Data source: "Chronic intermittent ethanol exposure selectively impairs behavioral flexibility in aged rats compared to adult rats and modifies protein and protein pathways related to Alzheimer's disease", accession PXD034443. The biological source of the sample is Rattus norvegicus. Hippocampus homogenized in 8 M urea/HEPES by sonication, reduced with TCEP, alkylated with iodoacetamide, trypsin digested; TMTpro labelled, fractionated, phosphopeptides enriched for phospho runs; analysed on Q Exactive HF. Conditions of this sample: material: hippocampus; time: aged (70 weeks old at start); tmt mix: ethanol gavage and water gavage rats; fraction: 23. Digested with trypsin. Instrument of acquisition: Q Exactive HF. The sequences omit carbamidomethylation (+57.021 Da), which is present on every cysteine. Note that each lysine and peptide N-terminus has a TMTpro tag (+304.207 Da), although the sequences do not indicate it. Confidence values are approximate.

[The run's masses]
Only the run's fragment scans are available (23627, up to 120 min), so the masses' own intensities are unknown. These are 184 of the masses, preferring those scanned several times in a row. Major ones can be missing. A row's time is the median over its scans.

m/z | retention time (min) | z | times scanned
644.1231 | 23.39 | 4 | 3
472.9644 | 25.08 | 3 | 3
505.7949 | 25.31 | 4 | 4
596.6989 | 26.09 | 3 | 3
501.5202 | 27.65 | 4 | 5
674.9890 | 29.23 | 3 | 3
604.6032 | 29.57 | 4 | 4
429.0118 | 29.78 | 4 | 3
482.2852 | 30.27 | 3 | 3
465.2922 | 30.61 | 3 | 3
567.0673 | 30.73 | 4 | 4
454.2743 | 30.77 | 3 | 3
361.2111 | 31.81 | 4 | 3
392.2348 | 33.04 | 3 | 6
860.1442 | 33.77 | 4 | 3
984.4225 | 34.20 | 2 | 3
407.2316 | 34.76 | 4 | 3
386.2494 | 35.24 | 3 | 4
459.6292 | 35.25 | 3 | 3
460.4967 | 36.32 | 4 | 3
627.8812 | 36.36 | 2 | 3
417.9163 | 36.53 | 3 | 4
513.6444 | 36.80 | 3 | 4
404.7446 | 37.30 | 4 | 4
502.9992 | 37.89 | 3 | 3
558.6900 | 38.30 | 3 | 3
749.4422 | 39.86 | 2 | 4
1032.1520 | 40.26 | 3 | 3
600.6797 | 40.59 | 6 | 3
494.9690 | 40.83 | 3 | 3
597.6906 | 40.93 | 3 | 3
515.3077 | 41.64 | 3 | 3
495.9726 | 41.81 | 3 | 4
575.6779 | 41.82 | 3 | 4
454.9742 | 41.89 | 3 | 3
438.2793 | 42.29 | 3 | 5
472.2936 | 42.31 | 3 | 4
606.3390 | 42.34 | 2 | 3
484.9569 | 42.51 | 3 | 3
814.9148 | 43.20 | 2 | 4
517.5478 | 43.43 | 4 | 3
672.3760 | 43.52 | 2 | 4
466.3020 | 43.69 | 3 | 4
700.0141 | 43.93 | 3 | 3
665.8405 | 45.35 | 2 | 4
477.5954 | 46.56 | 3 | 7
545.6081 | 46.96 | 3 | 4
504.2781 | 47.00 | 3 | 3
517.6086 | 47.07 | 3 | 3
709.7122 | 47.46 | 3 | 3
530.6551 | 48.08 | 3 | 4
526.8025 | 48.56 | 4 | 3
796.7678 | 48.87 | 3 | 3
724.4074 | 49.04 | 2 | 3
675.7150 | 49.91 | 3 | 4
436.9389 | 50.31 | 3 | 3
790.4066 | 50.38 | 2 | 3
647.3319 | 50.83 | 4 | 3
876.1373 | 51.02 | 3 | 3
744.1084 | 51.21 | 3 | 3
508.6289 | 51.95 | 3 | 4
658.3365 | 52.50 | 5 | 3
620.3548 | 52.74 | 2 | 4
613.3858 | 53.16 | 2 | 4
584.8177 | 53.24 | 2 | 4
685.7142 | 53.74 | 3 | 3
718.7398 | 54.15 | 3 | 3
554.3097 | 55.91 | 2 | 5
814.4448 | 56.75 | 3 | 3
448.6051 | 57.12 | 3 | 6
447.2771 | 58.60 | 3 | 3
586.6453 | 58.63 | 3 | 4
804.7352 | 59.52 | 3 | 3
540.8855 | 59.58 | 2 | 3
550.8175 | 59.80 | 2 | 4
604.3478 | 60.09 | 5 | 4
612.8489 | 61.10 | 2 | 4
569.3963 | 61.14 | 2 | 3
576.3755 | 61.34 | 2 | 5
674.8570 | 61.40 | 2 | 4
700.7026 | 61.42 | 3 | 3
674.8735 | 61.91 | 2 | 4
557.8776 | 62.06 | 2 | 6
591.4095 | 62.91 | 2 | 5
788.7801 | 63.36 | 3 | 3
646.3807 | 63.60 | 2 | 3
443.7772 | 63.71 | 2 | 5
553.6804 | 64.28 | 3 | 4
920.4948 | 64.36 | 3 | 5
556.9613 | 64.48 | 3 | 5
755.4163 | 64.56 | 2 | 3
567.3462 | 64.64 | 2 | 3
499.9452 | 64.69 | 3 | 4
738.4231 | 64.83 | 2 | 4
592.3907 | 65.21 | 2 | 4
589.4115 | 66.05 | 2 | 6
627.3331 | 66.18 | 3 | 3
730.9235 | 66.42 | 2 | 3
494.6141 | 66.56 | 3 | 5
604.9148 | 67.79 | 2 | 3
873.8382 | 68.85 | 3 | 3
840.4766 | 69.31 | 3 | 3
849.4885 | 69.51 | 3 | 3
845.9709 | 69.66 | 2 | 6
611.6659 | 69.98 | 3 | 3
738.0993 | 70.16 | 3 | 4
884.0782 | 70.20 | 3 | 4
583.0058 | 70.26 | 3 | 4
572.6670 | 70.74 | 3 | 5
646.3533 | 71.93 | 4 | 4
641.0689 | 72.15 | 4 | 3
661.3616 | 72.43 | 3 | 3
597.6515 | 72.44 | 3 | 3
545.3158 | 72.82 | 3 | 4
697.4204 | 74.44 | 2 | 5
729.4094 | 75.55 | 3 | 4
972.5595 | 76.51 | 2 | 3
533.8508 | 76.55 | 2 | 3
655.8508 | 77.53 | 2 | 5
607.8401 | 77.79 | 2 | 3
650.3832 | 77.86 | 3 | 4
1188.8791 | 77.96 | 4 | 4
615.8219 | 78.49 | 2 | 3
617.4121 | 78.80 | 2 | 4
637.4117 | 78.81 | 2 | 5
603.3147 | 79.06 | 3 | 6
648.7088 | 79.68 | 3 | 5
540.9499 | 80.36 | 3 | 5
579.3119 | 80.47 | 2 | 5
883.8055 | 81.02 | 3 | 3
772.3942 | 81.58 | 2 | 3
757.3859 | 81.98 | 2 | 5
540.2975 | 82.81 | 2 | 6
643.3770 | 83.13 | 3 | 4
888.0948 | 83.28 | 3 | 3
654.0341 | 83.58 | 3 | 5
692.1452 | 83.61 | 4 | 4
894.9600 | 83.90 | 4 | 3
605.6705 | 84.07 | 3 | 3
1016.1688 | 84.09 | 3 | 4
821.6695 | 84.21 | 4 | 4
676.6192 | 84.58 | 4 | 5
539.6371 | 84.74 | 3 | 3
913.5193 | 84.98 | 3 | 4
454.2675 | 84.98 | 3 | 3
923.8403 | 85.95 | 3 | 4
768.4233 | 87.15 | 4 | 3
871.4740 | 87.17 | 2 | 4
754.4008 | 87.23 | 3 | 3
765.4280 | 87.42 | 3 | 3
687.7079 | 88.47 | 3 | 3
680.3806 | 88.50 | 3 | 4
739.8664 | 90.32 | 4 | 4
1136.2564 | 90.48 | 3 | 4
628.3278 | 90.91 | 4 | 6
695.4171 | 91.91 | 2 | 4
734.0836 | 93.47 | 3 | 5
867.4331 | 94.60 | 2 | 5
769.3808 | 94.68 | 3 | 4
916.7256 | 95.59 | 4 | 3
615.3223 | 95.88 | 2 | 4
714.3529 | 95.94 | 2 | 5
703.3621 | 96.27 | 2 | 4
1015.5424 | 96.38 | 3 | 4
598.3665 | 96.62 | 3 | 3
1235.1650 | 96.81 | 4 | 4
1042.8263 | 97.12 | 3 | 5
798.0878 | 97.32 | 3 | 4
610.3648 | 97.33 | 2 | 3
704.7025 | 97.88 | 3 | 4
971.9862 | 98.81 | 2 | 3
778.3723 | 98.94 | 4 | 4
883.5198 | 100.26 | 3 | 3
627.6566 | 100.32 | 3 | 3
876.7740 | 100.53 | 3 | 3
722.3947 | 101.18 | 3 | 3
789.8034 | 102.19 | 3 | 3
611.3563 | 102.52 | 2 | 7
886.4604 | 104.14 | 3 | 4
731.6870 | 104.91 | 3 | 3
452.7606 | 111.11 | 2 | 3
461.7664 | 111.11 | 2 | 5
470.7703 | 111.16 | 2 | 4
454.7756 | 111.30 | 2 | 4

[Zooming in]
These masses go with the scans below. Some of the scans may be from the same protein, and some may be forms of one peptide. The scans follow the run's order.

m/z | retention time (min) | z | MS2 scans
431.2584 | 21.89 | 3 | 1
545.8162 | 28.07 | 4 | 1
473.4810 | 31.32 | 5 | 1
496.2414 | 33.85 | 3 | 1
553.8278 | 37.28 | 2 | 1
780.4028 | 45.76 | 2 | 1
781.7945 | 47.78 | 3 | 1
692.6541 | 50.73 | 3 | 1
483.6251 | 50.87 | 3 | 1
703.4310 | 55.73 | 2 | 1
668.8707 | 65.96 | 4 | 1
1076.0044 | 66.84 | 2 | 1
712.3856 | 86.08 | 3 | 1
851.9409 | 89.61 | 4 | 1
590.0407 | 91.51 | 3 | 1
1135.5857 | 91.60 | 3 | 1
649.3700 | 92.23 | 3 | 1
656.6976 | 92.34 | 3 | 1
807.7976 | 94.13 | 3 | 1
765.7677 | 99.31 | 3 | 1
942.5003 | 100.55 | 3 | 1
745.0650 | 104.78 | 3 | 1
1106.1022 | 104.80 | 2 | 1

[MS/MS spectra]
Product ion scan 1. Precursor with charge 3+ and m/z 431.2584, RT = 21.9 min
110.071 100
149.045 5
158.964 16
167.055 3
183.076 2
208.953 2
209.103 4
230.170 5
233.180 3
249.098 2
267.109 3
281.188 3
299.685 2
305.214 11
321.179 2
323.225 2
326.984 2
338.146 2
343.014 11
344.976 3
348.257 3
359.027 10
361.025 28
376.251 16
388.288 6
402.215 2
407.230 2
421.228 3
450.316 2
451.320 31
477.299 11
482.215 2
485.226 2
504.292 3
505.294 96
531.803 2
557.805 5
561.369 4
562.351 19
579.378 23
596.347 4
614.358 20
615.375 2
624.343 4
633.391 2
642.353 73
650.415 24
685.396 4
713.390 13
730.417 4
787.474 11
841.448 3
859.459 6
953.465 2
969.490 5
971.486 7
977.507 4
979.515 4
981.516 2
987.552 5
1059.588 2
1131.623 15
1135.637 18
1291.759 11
Fragment annotation:
  451.32 y_1
  579.38 y_3
  650.42 y_4
  376.25 b_1
  642.35 b_3
  713.39 b_4
  841.45 b_6
  421.23 b_6^2
  561.37 y_3-H2O
  562.35 y_3-NH3
  633.39 y_4-NH3
  624.34 b_3-H2O
  348.26 a_1
  614.36 a_3
  685.40 a_4
  1291.76 p
  249.10 int(HE-H2O)
  267.11 int(HE)
  338.15 int(HEA)
  110.07 Imm-H
  305.21 whole tag
Top hit: AHEAGAK (0.60); alternatively AHAEGAK (0.05)
The order of two neighbouring residues is in doubt.

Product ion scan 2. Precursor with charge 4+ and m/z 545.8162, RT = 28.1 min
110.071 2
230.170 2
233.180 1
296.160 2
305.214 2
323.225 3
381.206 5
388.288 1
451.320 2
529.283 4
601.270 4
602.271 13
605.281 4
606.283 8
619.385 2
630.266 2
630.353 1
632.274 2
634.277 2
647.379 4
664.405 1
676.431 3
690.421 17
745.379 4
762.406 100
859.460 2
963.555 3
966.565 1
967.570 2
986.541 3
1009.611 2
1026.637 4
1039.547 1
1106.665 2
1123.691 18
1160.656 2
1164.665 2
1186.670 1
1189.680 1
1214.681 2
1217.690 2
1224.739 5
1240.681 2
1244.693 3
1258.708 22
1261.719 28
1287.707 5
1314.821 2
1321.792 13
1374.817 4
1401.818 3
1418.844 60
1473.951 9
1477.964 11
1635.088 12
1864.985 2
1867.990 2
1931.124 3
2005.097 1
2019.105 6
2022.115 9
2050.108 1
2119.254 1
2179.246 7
Fragment annotation:
  451.32 y_1
  676.43 y_3
  1026.64 y_6
  1123.69 y_7
  1224.74 y_8
  1321.79 y_9
  1418.84 y_10
  647.38 b_3
  762.41 b_4
  859.46 b_5
  529.28 b_7^2
  1009.61 y_6-NH3
  1106.67 y_7-NH3
  1401.82 y_10-NH3
  630.35 b_3-NH3
  745.38 b_4-NH3
  1039.55 b_7-H2O
  619.39 a_3
  296.16 int(PPT)
  305.21 whole tag
Top hit: RGEDPPTPPPRPQK (0.99)

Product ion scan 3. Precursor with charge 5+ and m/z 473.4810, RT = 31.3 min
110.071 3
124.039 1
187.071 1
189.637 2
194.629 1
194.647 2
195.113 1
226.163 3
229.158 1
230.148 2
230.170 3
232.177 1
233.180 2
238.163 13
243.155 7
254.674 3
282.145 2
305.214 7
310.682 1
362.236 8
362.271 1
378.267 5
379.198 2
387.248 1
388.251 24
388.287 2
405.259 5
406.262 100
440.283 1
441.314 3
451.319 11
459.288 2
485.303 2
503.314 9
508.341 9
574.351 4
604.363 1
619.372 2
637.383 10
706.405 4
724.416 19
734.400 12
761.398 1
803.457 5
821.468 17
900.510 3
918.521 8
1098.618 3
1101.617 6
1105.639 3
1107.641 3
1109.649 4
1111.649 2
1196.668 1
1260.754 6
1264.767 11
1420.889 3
Fragment annotation: no ion series assigned
Top hit: none found

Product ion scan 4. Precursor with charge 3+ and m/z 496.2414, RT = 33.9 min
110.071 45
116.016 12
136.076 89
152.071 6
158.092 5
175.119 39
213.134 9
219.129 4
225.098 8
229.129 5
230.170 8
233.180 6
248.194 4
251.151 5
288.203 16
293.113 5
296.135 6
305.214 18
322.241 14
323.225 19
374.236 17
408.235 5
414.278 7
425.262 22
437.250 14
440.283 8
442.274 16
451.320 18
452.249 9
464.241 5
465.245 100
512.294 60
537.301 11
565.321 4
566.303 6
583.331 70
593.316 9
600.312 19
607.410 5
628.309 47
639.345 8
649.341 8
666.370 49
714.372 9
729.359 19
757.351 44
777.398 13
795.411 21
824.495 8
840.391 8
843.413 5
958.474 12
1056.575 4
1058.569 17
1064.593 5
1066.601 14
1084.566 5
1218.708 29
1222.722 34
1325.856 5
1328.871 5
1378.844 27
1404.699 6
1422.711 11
Fragment annotation:
  175.12 y_1
  288.20 y_2
  425.26 y_3
  213.13 y_3^2
  512.29 y_4
  583.33 y_5
  465.25 b_1
  628.31 b_2
  757.35 b_3
  158.09 y_1-NH3
  408.24 y_3-NH3
  565.32 y_5-H2O
  566.30 y_5-NH3
  666.37 y_6-CH4SO
  795.41 y_7-CH4SO
  958.47 y_8-CH4SO
  840.39 b_4-CH4SO
  437.25 a_1
  600.31 a_2
  729.36 a_3
  225.10 int(SH)
  251.15 int(HL)
  293.11 int(YE)
  296.14 int(ASH)
  110.07 Imm-H
  136.08 Imm-Y
  305.21 whole tag
Top hit: CYEM[+15.9949]ASHLR (0.99)

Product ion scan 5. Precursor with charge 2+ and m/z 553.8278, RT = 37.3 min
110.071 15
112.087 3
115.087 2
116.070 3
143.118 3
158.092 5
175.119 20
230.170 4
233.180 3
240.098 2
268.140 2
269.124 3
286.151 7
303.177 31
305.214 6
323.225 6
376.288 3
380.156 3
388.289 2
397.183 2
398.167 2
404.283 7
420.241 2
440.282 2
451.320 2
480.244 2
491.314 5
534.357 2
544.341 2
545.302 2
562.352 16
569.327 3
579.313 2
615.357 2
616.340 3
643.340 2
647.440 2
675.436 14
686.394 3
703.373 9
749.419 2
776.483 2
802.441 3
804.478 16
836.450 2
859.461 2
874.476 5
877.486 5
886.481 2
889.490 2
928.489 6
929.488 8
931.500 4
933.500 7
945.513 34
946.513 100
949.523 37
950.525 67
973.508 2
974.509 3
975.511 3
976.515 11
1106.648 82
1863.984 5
Fragment annotation:
  175.12 y_1
  303.18 y_2
  545.30 y_4
  616.34 y_5
  703.37 y_6
  404.28 b_1
  491.31 b_2
  562.35 b_3
  675.44 b_4
  804.48 b_5
  158.09 y_1-NH3
  286.15 y_2-NH3
  544.34 b_3-H2O
  376.29 a_1
  534.36 a_3
  647.44 a_4
  776.48 a_5
  1106.65 p
  112.09 Imm-R-NH3
  305.21 whole tag
Top hit: VSALEQR (0.99)

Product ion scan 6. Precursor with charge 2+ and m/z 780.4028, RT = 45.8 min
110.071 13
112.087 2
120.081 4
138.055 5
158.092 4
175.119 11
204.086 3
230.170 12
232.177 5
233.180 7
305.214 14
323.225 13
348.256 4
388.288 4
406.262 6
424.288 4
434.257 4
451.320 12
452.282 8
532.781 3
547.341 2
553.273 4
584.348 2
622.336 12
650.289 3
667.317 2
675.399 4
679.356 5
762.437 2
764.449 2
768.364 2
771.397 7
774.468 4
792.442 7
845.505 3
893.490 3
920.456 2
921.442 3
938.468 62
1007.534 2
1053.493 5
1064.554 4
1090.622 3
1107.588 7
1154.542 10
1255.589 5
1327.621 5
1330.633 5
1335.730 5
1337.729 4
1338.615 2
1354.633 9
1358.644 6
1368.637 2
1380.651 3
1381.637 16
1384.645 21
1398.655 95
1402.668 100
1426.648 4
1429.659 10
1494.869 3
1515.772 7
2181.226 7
Fragment annotation:
  175.12 y_1
  553.27 y_5
  667.32 y_6
  768.36 y_7
  938.47 y_9
  1053.49 y_10
  1154.54 y_11
  406.26 b_1
  622.34 b_3
  679.36 b_4
  792.44 b_5
  893.49 b_6
  1007.53 b_7
  1064.55 b_8
  158.09 y_1-NH3
  650.29 y_6-NH3
  920.46 y_9-H2O
  921.44 y_9-NH3
  764.45 a_5
  771.40 p-H2O^2
  112.09 Imm-R-NH3
  120.08 Imm-F
  305.21 whole tag
Top hit: TTDGLTNGFSSR (0.99)

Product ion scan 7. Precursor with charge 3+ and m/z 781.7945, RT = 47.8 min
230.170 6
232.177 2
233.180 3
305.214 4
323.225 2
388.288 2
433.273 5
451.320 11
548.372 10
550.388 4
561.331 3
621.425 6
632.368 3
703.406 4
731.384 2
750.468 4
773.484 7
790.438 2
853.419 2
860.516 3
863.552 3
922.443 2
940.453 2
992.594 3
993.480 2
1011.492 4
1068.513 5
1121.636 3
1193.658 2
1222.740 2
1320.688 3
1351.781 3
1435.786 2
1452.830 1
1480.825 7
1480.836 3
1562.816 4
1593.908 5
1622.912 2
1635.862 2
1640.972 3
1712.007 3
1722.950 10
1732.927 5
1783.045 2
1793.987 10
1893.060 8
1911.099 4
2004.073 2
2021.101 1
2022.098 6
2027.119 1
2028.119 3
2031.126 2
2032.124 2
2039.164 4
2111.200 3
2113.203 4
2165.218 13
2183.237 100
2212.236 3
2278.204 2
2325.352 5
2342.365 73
Fragment annotation:
  451.32 y_1
  550.39 y_2
  621.43 y_3
  750.47 y_4
  863.55 y_5
  992.59 y_6
  1121.64 y_7
  1640.97 y_9
  1712.01 y_10
  1783.05 y_11
  1911.10 y_12
  433.27 b_1
  561.33 b_2
  632.37 b_3
  703.41 b_4
  790.44 b_5
  1222.74 b_6
  1351.78 b_7
  1480.83 b_8
  1593.91 b_9
  1722.95 b_10
  1793.99 b_11
  1893.06 b_12
  1452.83 a_8
  305.21 whole tag
Top hit: QQAASKEELEAVK (0.99)

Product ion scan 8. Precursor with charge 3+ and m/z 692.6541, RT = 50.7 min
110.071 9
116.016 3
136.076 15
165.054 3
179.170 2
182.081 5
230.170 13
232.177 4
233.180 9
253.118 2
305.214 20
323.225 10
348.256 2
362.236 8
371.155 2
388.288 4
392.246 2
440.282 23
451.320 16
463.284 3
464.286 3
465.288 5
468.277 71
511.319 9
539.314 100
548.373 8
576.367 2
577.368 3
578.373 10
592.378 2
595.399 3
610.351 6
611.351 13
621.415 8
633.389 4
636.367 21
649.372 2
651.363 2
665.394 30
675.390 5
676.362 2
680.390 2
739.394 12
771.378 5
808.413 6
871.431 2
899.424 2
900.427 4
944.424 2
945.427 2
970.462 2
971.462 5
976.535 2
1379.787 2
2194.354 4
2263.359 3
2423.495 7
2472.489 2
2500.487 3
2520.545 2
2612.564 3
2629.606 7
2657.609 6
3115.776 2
Fragment annotation:
  451.32 y_1
  611.35 y_2
  771.38 y_3
  392.25 b_1
  539.31 b_2
  610.35 b_3
  739.39 b_4
  899.42 b_5
  970.46 b_6
  511.32 a_2
  871.43 a_5
  136.08 Imm-Y
  305.21 whole tag
Top hit: SFAECAYGDCCK (0.99)

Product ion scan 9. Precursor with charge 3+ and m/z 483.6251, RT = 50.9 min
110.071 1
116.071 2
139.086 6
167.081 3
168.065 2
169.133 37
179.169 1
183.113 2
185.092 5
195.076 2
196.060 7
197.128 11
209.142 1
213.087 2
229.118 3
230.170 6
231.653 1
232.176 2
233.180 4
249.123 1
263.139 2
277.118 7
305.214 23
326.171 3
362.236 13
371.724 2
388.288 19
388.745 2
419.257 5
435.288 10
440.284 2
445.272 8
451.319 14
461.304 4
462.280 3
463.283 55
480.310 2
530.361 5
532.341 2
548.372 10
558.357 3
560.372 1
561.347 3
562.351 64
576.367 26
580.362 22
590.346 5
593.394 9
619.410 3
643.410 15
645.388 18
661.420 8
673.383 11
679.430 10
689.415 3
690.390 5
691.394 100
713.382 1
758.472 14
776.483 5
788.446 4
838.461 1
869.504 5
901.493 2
Fragment annotation: no ion series assigned
Top hit: unknown

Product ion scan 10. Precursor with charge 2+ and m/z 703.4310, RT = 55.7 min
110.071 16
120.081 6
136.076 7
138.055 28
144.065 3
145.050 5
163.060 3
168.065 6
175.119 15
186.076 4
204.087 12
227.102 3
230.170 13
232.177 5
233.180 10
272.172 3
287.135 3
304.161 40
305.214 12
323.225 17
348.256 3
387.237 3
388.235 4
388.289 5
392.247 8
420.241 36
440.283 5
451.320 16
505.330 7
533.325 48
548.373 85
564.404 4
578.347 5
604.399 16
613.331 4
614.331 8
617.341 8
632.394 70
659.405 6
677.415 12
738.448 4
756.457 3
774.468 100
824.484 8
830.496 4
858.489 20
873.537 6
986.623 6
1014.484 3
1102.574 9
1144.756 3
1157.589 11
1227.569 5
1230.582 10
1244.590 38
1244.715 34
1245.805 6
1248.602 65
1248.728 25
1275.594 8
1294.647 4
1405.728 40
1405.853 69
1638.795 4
Fragment annotation:
  451.32 y_1
  548.37 y_2
  677.42 y_3
  774.47 y_4
  873.54 y_5
  986.62 y_6
  420.24 b_1
  533.33 b_2
  632.39 b_3
  858.49 b_5
  659.41 y_3-H2O
  756.46 y_4-H2O
  392.25 a_1
  505.33 a_2
  604.40 a_3
  830.50 a_5
  1405.85 p
  227.10 int(PE)
  305.21 whole tag
Top hit: DLVPEPK (0.50); alternatively LDVPEPK (0.25)
The order of two neighbouring residues is in doubt.

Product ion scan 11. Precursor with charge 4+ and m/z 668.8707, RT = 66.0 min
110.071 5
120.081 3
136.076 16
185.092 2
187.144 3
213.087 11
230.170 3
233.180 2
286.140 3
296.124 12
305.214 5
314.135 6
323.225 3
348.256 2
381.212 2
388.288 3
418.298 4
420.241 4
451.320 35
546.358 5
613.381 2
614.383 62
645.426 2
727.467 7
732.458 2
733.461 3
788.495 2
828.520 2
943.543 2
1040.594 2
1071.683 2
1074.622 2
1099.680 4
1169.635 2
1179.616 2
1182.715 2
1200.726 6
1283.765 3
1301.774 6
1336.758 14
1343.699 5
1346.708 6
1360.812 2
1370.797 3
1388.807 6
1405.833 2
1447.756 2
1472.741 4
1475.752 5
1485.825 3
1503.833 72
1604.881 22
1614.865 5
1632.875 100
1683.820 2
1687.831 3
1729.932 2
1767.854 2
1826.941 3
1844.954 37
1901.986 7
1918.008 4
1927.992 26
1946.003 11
Fragment annotation:
  451.32 y_1
  614.38 y_2
  727.47 y_3
  828.52 y_4
  943.54 y_5
  1040.59 y_6
  1169.64 y_7
  1472.74 y_10
  420.24 b_1
  788.50 b_4
  1099.68 b_7
  1200.73 b_8
  1301.77 b_9
  1388.81 b_10
  1503.83 b_11
  1632.88 b_12
  1729.93 b_13
  1844.95 b_14
  1946.00 b_15
  1182.72 b_8-H2O
  1283.77 b_9-H2O
  1370.80 b_10-H2O
  1485.83 b_11-H2O
  1614.87 b_12-H2O
  1826.94 b_14-H2O
  1927.99 b_15-H2O
  1071.68 a_7
  1360.81 a_10
  1604.88 a_12
  1918.01 a_15
  185.09 int(PD-CO)
  213.09 int(PD)
  296.12 int(PDT-H2O)
  314.14 int(PDT)
  136.08 Imm-Y
  305.21 whole tag
Top hit: DLVRPTITTSDEPDTLYK (0.99)

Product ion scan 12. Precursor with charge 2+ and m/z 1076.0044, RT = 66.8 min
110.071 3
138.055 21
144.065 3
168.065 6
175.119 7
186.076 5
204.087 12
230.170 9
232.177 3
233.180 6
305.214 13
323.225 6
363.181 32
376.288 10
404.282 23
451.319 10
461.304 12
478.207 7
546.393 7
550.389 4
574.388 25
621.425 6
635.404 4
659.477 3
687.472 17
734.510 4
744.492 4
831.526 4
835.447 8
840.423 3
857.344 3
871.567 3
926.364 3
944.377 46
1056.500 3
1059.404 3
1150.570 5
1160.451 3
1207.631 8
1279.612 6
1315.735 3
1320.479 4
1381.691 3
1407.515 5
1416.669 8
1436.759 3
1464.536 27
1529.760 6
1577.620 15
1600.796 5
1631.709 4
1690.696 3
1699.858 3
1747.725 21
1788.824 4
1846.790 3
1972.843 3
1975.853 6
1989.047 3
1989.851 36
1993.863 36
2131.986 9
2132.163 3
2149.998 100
Fragment annotation: no ion series assigned
Top hit: none found

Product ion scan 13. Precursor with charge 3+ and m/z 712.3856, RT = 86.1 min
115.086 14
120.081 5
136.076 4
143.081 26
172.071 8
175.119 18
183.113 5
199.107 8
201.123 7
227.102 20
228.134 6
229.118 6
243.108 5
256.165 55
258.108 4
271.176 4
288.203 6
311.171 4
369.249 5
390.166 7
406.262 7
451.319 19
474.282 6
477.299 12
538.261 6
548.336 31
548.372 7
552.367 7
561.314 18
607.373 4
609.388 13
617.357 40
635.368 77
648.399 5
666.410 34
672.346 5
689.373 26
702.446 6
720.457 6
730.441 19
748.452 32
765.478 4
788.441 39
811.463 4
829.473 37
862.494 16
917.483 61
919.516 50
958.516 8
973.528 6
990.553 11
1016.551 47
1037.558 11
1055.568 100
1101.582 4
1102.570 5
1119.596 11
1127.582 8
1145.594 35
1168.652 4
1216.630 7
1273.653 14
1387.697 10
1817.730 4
Fragment annotation:
  175.12 y_1
  288.20 y_2
  474.28 y_3
  561.31 y_4
  689.37 y_5
  788.44 y_6
  917.48 y_7
  1016.55 y_8
  1145.59 y_9
  1216.63 y_10
  1273.65 y_11
  1387.70 y_12
  406.26 b_1
  477.30 b_2
  548.34 b_3
  635.37 b_4
  748.45 b_5
  862.49 b_6
  919.52 b_7
  990.55 b_8
  1119.60 b_9
  271.18 y_2-NH3
  672.35 y_5-NH3
  1127.58 y_9-H2O
  617.36 b_4-H2O
  730.44 b_5-H2O
  973.53 b_8-NH3
  1101.58 b_9-H2O
  1102.57 b_9-NH3
  607.37 a_4
  720.46 a_5
  115.09 int(AA-CO)
  143.08 int(AA)
  172.07 int(NG)
  183.11 int(SI-H2O)
  201.12 int(SI)
  228.13 int(IN)
  229.12 int(EV)
  243.11 int(NGA)
  258.11 int(GAE)
Top hit: TAASINGAEVEVQSWLR (0.99)

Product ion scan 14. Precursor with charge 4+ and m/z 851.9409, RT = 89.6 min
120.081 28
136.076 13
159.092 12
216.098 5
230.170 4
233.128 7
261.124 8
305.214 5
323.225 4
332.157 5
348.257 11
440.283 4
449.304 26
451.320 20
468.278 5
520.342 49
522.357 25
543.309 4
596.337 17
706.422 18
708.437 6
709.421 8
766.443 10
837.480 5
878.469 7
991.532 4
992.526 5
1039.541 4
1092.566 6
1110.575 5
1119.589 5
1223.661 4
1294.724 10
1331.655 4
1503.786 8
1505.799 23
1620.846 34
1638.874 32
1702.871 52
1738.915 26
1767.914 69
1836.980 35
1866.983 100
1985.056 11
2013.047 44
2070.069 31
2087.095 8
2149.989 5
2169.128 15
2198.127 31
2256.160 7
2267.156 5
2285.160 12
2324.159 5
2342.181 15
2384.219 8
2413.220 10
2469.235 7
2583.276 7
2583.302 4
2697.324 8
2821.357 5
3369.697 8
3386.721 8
Fragment annotation:
  451.32 y_1
  522.36 y_2
  708.44 y_3
  2469.24 b_21
  2583.28 b_22
  2697.32 b_23
  2413.22 y_19-H2O
  2324.16 b_19-NH3
  1702.87 p^2
  120.08 Imm-F
  159.09 Imm-W
  305.21 whole tag
Top hit: SGAFGHLFRPDN[+0.9840]FIFGQSGAGNNWAK (0.25); alternatively SGAFGHLFRPDNFIFGQSGAGN[+0.9840]NWAK (0.15); alternatively SGAFGHLFRPDNFIFGQSGAGNN[+0.9840]WAK (0.10)
The peaks do not settle the modification site.

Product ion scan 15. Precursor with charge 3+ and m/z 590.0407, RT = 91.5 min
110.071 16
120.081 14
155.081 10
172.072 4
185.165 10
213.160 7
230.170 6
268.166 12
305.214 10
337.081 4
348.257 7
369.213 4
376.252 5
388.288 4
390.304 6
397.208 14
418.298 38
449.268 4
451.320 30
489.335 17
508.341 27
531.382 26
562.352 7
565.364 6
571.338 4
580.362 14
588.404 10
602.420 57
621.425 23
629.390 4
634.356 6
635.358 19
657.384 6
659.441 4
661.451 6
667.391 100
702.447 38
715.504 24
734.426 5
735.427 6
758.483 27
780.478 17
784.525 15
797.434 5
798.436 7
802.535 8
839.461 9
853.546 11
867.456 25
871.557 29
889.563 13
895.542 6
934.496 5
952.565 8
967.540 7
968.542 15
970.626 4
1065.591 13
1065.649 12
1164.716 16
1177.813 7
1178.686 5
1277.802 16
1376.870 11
Fragment annotation:
  451.32 y_1
  580.36 y_2
  667.39 y_3
  780.48 y_4
  376.25 b_1
  489.34 b_2
  602.42 b_3
  715.50 b_4
  802.54 b_5
  889.56 b_6
  562.35 y_2-H2O
  784.53 b_5-H2O
  871.56 b_6-H2O
  970.63 b_7-H2O
  348.26 a_1
  305.21 whole tag
Top hit: ALLLSSVLSEK (0.99)

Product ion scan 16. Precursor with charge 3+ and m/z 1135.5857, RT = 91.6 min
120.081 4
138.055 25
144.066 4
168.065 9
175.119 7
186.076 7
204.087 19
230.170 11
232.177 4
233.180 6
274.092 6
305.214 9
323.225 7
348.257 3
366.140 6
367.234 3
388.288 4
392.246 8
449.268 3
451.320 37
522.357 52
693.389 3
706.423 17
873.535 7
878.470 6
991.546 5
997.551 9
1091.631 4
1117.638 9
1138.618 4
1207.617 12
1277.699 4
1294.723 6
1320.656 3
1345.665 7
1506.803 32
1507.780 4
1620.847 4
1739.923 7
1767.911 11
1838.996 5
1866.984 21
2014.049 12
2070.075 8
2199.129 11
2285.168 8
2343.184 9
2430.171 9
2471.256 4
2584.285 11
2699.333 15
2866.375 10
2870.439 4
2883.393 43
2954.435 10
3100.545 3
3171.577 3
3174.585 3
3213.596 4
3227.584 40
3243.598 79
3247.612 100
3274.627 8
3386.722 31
Fragment annotation: no ion series assigned
Top hit: no confident match

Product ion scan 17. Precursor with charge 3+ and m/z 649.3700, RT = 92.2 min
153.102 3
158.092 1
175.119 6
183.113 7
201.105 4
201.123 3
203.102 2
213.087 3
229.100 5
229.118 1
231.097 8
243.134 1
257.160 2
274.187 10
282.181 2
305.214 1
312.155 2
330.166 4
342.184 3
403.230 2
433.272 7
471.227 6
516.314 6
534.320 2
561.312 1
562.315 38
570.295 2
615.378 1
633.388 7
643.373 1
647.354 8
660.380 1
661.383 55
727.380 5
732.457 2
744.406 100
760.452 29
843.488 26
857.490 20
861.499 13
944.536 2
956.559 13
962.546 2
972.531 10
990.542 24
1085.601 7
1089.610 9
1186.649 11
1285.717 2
Fragment annotation:
  175.12 y_1
  274.19 y_2
  403.23 y_3
  516.31 y_4
  647.35 y_5
  744.41 y_6
  857.49 y_7
  956.56 y_8
  1085.60 y_9
  1186.65 y_10
  1285.72 y_11
  433.27 b_1
  562.32 b_2
  661.38 b_3
  760.45 b_4
  861.50 b_5
  990.54 b_6
  1089.61 b_7
  158.09 y_1-NH3
  257.16 y_2-NH3
  727.38 y_6-NH3
  843.49 b_5-H2O
  972.53 b_6-H2O
  534.32 a_2
  633.39 a_3
  732.46 a_4
  962.55 a_6
  183.11 int(VT-H2O)
  201.11 int(PM-CO)
  201.12 int(VT)
  203.10 int(TE-CO)
  213.09 int(TE-H2O)
  229.10 int(PM)
  229.12 int(EV)
  231.10 int(TE)
  243.13 int(LE)
  312.16 int(VTE-H2O)
  330.17 int(VTE)
  342.18 int(IPM)
  471.23 int(PMLE)
  570.30 int(PMLEV)
  305.21 whole tag
Top hit: QEVVTEVIPMLEVR (0.99)

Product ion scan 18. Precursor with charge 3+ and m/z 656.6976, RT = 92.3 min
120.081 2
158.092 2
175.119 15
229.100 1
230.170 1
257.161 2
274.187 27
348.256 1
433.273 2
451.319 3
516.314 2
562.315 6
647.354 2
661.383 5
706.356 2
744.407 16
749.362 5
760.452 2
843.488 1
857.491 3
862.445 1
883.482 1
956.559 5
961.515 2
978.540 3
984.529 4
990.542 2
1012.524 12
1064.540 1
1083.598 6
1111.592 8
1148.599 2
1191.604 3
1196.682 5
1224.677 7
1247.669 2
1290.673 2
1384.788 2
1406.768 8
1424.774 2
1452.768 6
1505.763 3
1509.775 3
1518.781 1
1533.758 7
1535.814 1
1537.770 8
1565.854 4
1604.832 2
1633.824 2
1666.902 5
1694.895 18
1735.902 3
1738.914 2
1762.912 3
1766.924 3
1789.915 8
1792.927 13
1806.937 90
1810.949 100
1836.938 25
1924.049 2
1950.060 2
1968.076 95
Compared with scan 17, the neutral mass is about 21.98 Da heavier. The peaks in common include scan 17's b_4, y_1, y_2, y_4, y_5, y_6, y_7 and y_8. Shifted by that mass: that scan's b_6 to 1012.52, b_7 to 1111.59.
Fragment annotation:
  175.12 y_1
  274.19 y_2
  516.31 y_4
  647.35 y_5
  744.41 y_6
  857.49 y_7
  956.56 y_8
  1406.77 y_12
  1535.81 y_13
  433.27 b_1
  562.32 b_2
  661.38 b_3
  760.45 b_4
  1012.52 b_6
  1111.59 b_7
  1224.68 b_8
  1452.77 b_10
  1565.85 b_11
  1694.90 b_12
  158.09 y_1-NH3
  257.16 y_2-NH3
  1191.60 y_10-NH3
  1290.67 y_11-NH3
  1518.78 y_13-NH3
  843.49 b_5-H2O
  984.53 a_6
  1083.60 a_7
  1196.68 a_8
  1424.77 a_10
  1666.90 a_12
  1968.08 p
Top hit: QEVVTEVIPMLEVR with a sodium ion in place of a proton (+21.982 Da); the site is not settled (0.90)

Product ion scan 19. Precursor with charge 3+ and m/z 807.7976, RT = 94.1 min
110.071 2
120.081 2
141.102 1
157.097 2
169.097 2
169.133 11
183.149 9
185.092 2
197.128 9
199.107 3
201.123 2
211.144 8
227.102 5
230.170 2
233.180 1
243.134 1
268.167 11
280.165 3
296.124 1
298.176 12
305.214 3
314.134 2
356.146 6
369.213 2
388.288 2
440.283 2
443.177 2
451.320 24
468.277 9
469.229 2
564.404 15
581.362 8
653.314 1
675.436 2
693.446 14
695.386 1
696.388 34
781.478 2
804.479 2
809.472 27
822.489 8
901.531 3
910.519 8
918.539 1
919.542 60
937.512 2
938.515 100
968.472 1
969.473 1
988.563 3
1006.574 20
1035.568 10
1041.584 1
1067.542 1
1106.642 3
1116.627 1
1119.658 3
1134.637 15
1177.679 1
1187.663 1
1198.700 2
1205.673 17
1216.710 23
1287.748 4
Fragment annotation:
  451.32 y_1
  564.40 y_2
  693.45 y_3
  822.49 y_4
  919.54 y_5
  1006.57 y_6
  1119.66 y_7
  1216.71 y_8
  1287.75 y_9
  468.28 b_1
  581.36 b_2
  696.39 b_3
  809.47 b_4
  938.52 b_5
  1035.57 b_6
  1134.64 b_7
  1205.67 b_8
  675.44 y_3-H2O
  804.48 y_4-H2O
  901.53 y_5-H2O
  988.56 y_6-H2O
  1198.70 y_8-H2O
  1116.63 b_7-H2O
  1187.66 b_8-H2O
  440.28 a_1
  781.48 a_4
  910.52 a_5
  1106.64 a_7
  1177.68 a_8
  141.10 int(AP-CO)
  157.10 int(SP-CO)
  169.10 int(AP)
  169.13 int(PV-CO)
  183.15 int(PL-CO)
  185.09 int(SP)
  197.13 int(PV)
  199.11 int(EP-CO)
  201.12 int(LS)
  211.14 int(PL)
  227.10 int(EP)
  243.13 int(LE)
  268.17 int(PVA)
  280.17 int(PLS-H2O)
  296.12 int(SPE-H2O)
  298.18 int(PLS)
  314.13 int(SPE)
  356.15 int(PEE)
  369.21 int(APLS)
  443.18 int(SPEE)
  469.23 int(PEEL)
  653.31 int(PLSPEE)
  305.21 whole tag
Top hit: YIDLEPVAPLSPEELK (0.99)

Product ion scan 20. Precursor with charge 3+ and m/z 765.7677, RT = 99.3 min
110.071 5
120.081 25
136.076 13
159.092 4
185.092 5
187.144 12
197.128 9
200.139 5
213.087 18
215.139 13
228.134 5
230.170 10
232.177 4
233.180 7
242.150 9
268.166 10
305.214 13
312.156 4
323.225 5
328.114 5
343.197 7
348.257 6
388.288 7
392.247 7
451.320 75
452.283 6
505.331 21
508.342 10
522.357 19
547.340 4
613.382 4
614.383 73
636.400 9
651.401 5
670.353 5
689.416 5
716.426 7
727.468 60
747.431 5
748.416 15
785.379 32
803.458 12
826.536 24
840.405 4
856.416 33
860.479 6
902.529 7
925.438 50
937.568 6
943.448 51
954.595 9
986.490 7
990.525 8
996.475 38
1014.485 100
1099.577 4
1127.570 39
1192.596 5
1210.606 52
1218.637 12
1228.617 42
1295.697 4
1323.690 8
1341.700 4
Fragment annotation:
  451.32 y_1
  614.38 y_2
  727.47 y_3
  826.54 y_4
  954.60 y_5
  452.28 b_1
  670.35 b_2
  785.38 b_3
  856.42 b_4
  943.45 b_5
  1014.49 b_6
  1127.57 b_7
  1228.62 b_8
  1341.70 b_9
  937.57 y_5-NH3
  925.44 b_5-H2O
  996.48 b_6-H2O
  1210.61 b_8-H2O
  1323.69 b_9-H2O
  986.49 a_6
  1099.58 a_7
  187.14 int(IT-CO)
  197.13 int(IT-H2O)
  200.14 int(QV-CO)
  215.14 int(IT)
  228.13 int(QV)
  242.15 int(LQ)
  343.20 int(TLQ)
  120.08 Imm-F
  136.08 Imm-Y
  159.09 Imm-W
  305.21 whole tag
Top hit: FW[+31.9898]DASAITLQVLYK (0.90)

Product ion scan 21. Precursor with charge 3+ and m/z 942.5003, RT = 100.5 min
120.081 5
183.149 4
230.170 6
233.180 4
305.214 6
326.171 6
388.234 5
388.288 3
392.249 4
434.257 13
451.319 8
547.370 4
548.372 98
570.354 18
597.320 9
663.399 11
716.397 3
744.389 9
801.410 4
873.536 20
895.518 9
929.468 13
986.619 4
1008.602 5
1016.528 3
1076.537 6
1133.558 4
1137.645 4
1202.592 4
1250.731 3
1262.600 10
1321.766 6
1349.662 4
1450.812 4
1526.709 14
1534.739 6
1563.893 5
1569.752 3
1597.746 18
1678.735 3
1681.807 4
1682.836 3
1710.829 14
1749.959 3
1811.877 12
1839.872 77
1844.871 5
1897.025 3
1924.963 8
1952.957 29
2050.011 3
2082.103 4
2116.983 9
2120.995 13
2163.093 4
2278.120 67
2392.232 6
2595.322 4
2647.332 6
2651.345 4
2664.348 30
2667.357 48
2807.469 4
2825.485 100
Fragment annotation:
  451.32 y_1
  548.37 y_2
  663.40 y_3
  873.54 y_5
  986.62 y_6
  1137.65 y_7
  1250.73 y_8
  1321.77 y_9
  1450.81 y_10
  1563.89 y_11
  1749.96 y_13
  1897.03 y_14
  2082.10 y_16
  2392.23 y_18
  434.26 b_1
  597.32 b_2
  744.39 b_3
  801.41 b_4
  929.47 b_5
  1076.54 b_6
  1133.56 b_7
  1262.60 b_8
  1839.87 b_13
  1952.96 b_14
  2050.01 b_15
  2163.09 b_16
  2278.12 b_17
  716.40 a_3
  1811.88 a_13
  1924.96 a_14
  2825.49 p
  326.17 int(PID)
  120.08 Imm-F
  305.21 whole tag
Top hit: EYFGQFGEIEAIELPIDPK with a sodium ion in place of a proton (+21.982 Da); the site is not settled (0.90)

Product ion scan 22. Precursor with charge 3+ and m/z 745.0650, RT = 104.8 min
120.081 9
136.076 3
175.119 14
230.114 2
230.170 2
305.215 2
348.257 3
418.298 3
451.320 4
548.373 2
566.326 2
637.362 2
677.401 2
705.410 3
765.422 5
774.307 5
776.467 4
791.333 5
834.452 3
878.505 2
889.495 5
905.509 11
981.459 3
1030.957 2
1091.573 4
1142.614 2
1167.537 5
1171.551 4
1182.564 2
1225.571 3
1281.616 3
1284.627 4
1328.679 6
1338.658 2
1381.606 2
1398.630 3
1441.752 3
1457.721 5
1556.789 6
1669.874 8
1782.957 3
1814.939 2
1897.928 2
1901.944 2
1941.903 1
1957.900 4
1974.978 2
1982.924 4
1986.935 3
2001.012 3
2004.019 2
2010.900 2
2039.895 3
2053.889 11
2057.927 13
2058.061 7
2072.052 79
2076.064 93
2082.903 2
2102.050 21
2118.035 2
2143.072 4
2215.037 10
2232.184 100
Fragment annotation:
  175.12 y_1
  677.40 y_5
  776.47 y_6
  905.51 y_7
  1091.57 y_9
  1814.94 y_15
  566.33 b_2
  637.36 b_3
  765.42 b_4
  878.51 b_5
  1142.61 b_7
  1328.68 b_9
  1457.72 b_10
  1556.79 b_11
  1669.87 b_12
  1782.96 b_13
  1225.57 y_10-NH3
  1338.66 y_11-NH3
  120.08 Imm-F
  305.22 whole tag
Top hit: NFAQIIEADEVLLFER and a sodium ion in place of a proton (+21.982 Da), position not fixed by the fragments (0.90)

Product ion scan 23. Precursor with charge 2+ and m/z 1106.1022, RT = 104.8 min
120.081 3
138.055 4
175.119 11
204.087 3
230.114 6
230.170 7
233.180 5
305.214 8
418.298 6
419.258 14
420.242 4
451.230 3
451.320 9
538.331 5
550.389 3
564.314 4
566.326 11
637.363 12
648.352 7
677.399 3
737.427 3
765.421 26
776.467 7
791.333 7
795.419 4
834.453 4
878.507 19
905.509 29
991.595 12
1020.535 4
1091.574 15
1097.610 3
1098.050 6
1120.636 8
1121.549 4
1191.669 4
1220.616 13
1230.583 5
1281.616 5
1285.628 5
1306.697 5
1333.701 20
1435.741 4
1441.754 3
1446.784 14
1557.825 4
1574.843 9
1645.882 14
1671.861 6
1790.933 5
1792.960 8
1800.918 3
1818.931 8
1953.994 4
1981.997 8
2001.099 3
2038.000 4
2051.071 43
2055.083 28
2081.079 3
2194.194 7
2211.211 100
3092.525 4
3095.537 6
Against scan 22, the neutral mass is about 21.98 Da lighter. Recurring here: that scan's b_3, b_4, b_5, y_1, y_5, y_6, y_7 and y_9. Moved by the same mass: that scan's b_7 to 1120.64, b_9 to 1306.70, b_10 to 1435.74, y_15 to 1792.96.
Fragment annotation:
  175.12 y_1
  451.23 y_3
  564.31 y_4
  677.40 y_5
  776.47 y_6
  905.51 y_7
  1020.54 y_8
  1091.57 y_9
  1220.62 y_10
  1333.70 y_11
  1446.78 y_12
  1574.84 y_13
  1645.88 y_14
  1792.96 y_15
  419.26 b_1
  566.33 b_2
  637.36 b_3
  765.42 b_4
  878.51 b_5
  991.60 b_6
  1120.64 b_7
  1191.67 b_8
  1306.70 b_9
  1435.74 b_10
  1557.83 y_13-NH3
  538.33 a_2
  737.43 a_4
  2211.21 p
  120.08 Imm-F
  305.21 whole tag
Top hit: NFAQIIEADEVLLFER (0.99)

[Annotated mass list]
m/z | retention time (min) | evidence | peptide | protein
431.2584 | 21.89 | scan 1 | AHEAGAK (uncertain) | -
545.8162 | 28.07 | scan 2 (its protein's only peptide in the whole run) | RGEDPPTPPPRPQK | Reps2 (rests on one peptide)
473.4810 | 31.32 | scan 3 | unknown | -
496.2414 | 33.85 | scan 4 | CYEM[+15.9949]ASHLR | Pfn1
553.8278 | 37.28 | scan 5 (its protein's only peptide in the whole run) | VSALEQR | Eml2 (rests on one peptide)
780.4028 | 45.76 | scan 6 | TTDGLTNGFSSR | Plekha6
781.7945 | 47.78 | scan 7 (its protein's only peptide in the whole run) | QQAASKEELEAVK | Rabgap1l (rests on one peptide)
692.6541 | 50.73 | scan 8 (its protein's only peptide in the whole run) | SFAECAYGDCCK | Adam9 (rests on one peptide)
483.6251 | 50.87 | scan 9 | unknown | -
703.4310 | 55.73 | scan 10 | DLVPEPK (uncertain) | -
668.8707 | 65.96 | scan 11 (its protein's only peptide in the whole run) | DLVRPTITTSDEPDTLYK | Small ribosomal subunit protein uS10m (A6JIK8) (rests on one peptide)
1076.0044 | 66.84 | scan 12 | unknown | -
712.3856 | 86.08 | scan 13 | TAASINGAEVEVQSWLR | Ston2
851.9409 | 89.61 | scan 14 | SGAFGHLFRPDN[+0.9840]FIFGQSGAGNNWAK (only a guess) | Tubb3, if the peptide is right
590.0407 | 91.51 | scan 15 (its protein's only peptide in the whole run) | ALLLSSVLSEK | Zeb2 (rests on one peptide)
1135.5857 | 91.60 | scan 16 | unknown | -
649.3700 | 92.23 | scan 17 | QEVVTEVIPMLEVR | Stxbp5
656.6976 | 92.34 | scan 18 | QEVVTEVIPMLEVR with a sodium ion in place of a proton (+21.982 Da); the site is not settled | Stxbp5
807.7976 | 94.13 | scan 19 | YIDLEPVAPLSPEELK | Plekha6
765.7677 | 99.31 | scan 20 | FW[+31.9898]DASAITLQVLYK | Stxbp5
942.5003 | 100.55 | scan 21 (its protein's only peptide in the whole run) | EYFGQFGEIEAIELPIDPK with a sodium ion in place of a proton (+21.982 Da); the site is not settled | Hnrnpab (rests on one peptide)
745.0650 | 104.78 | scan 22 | NFAQIIEADEVLLFER with a sodium ion in place of a proton (+21.982 Da) (unlocalised) | Rraga
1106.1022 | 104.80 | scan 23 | NFAQIIEADEVLLFER | Rraga

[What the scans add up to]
- Scans 6 and 19: 2 peptides of Pleckstrin homology domain containing A6 (Plekha6, A0A8I6AI30). These scans cover residues 914-925 and 1053-1068 of its 1171 residues.
- Scans 17, 18 and 20: 2 peptides of Syntaxin-binding protein 5 (Stxbp5, Q9WU70). These scans cover residues 463-476 and 534-547 of its 1152 residues.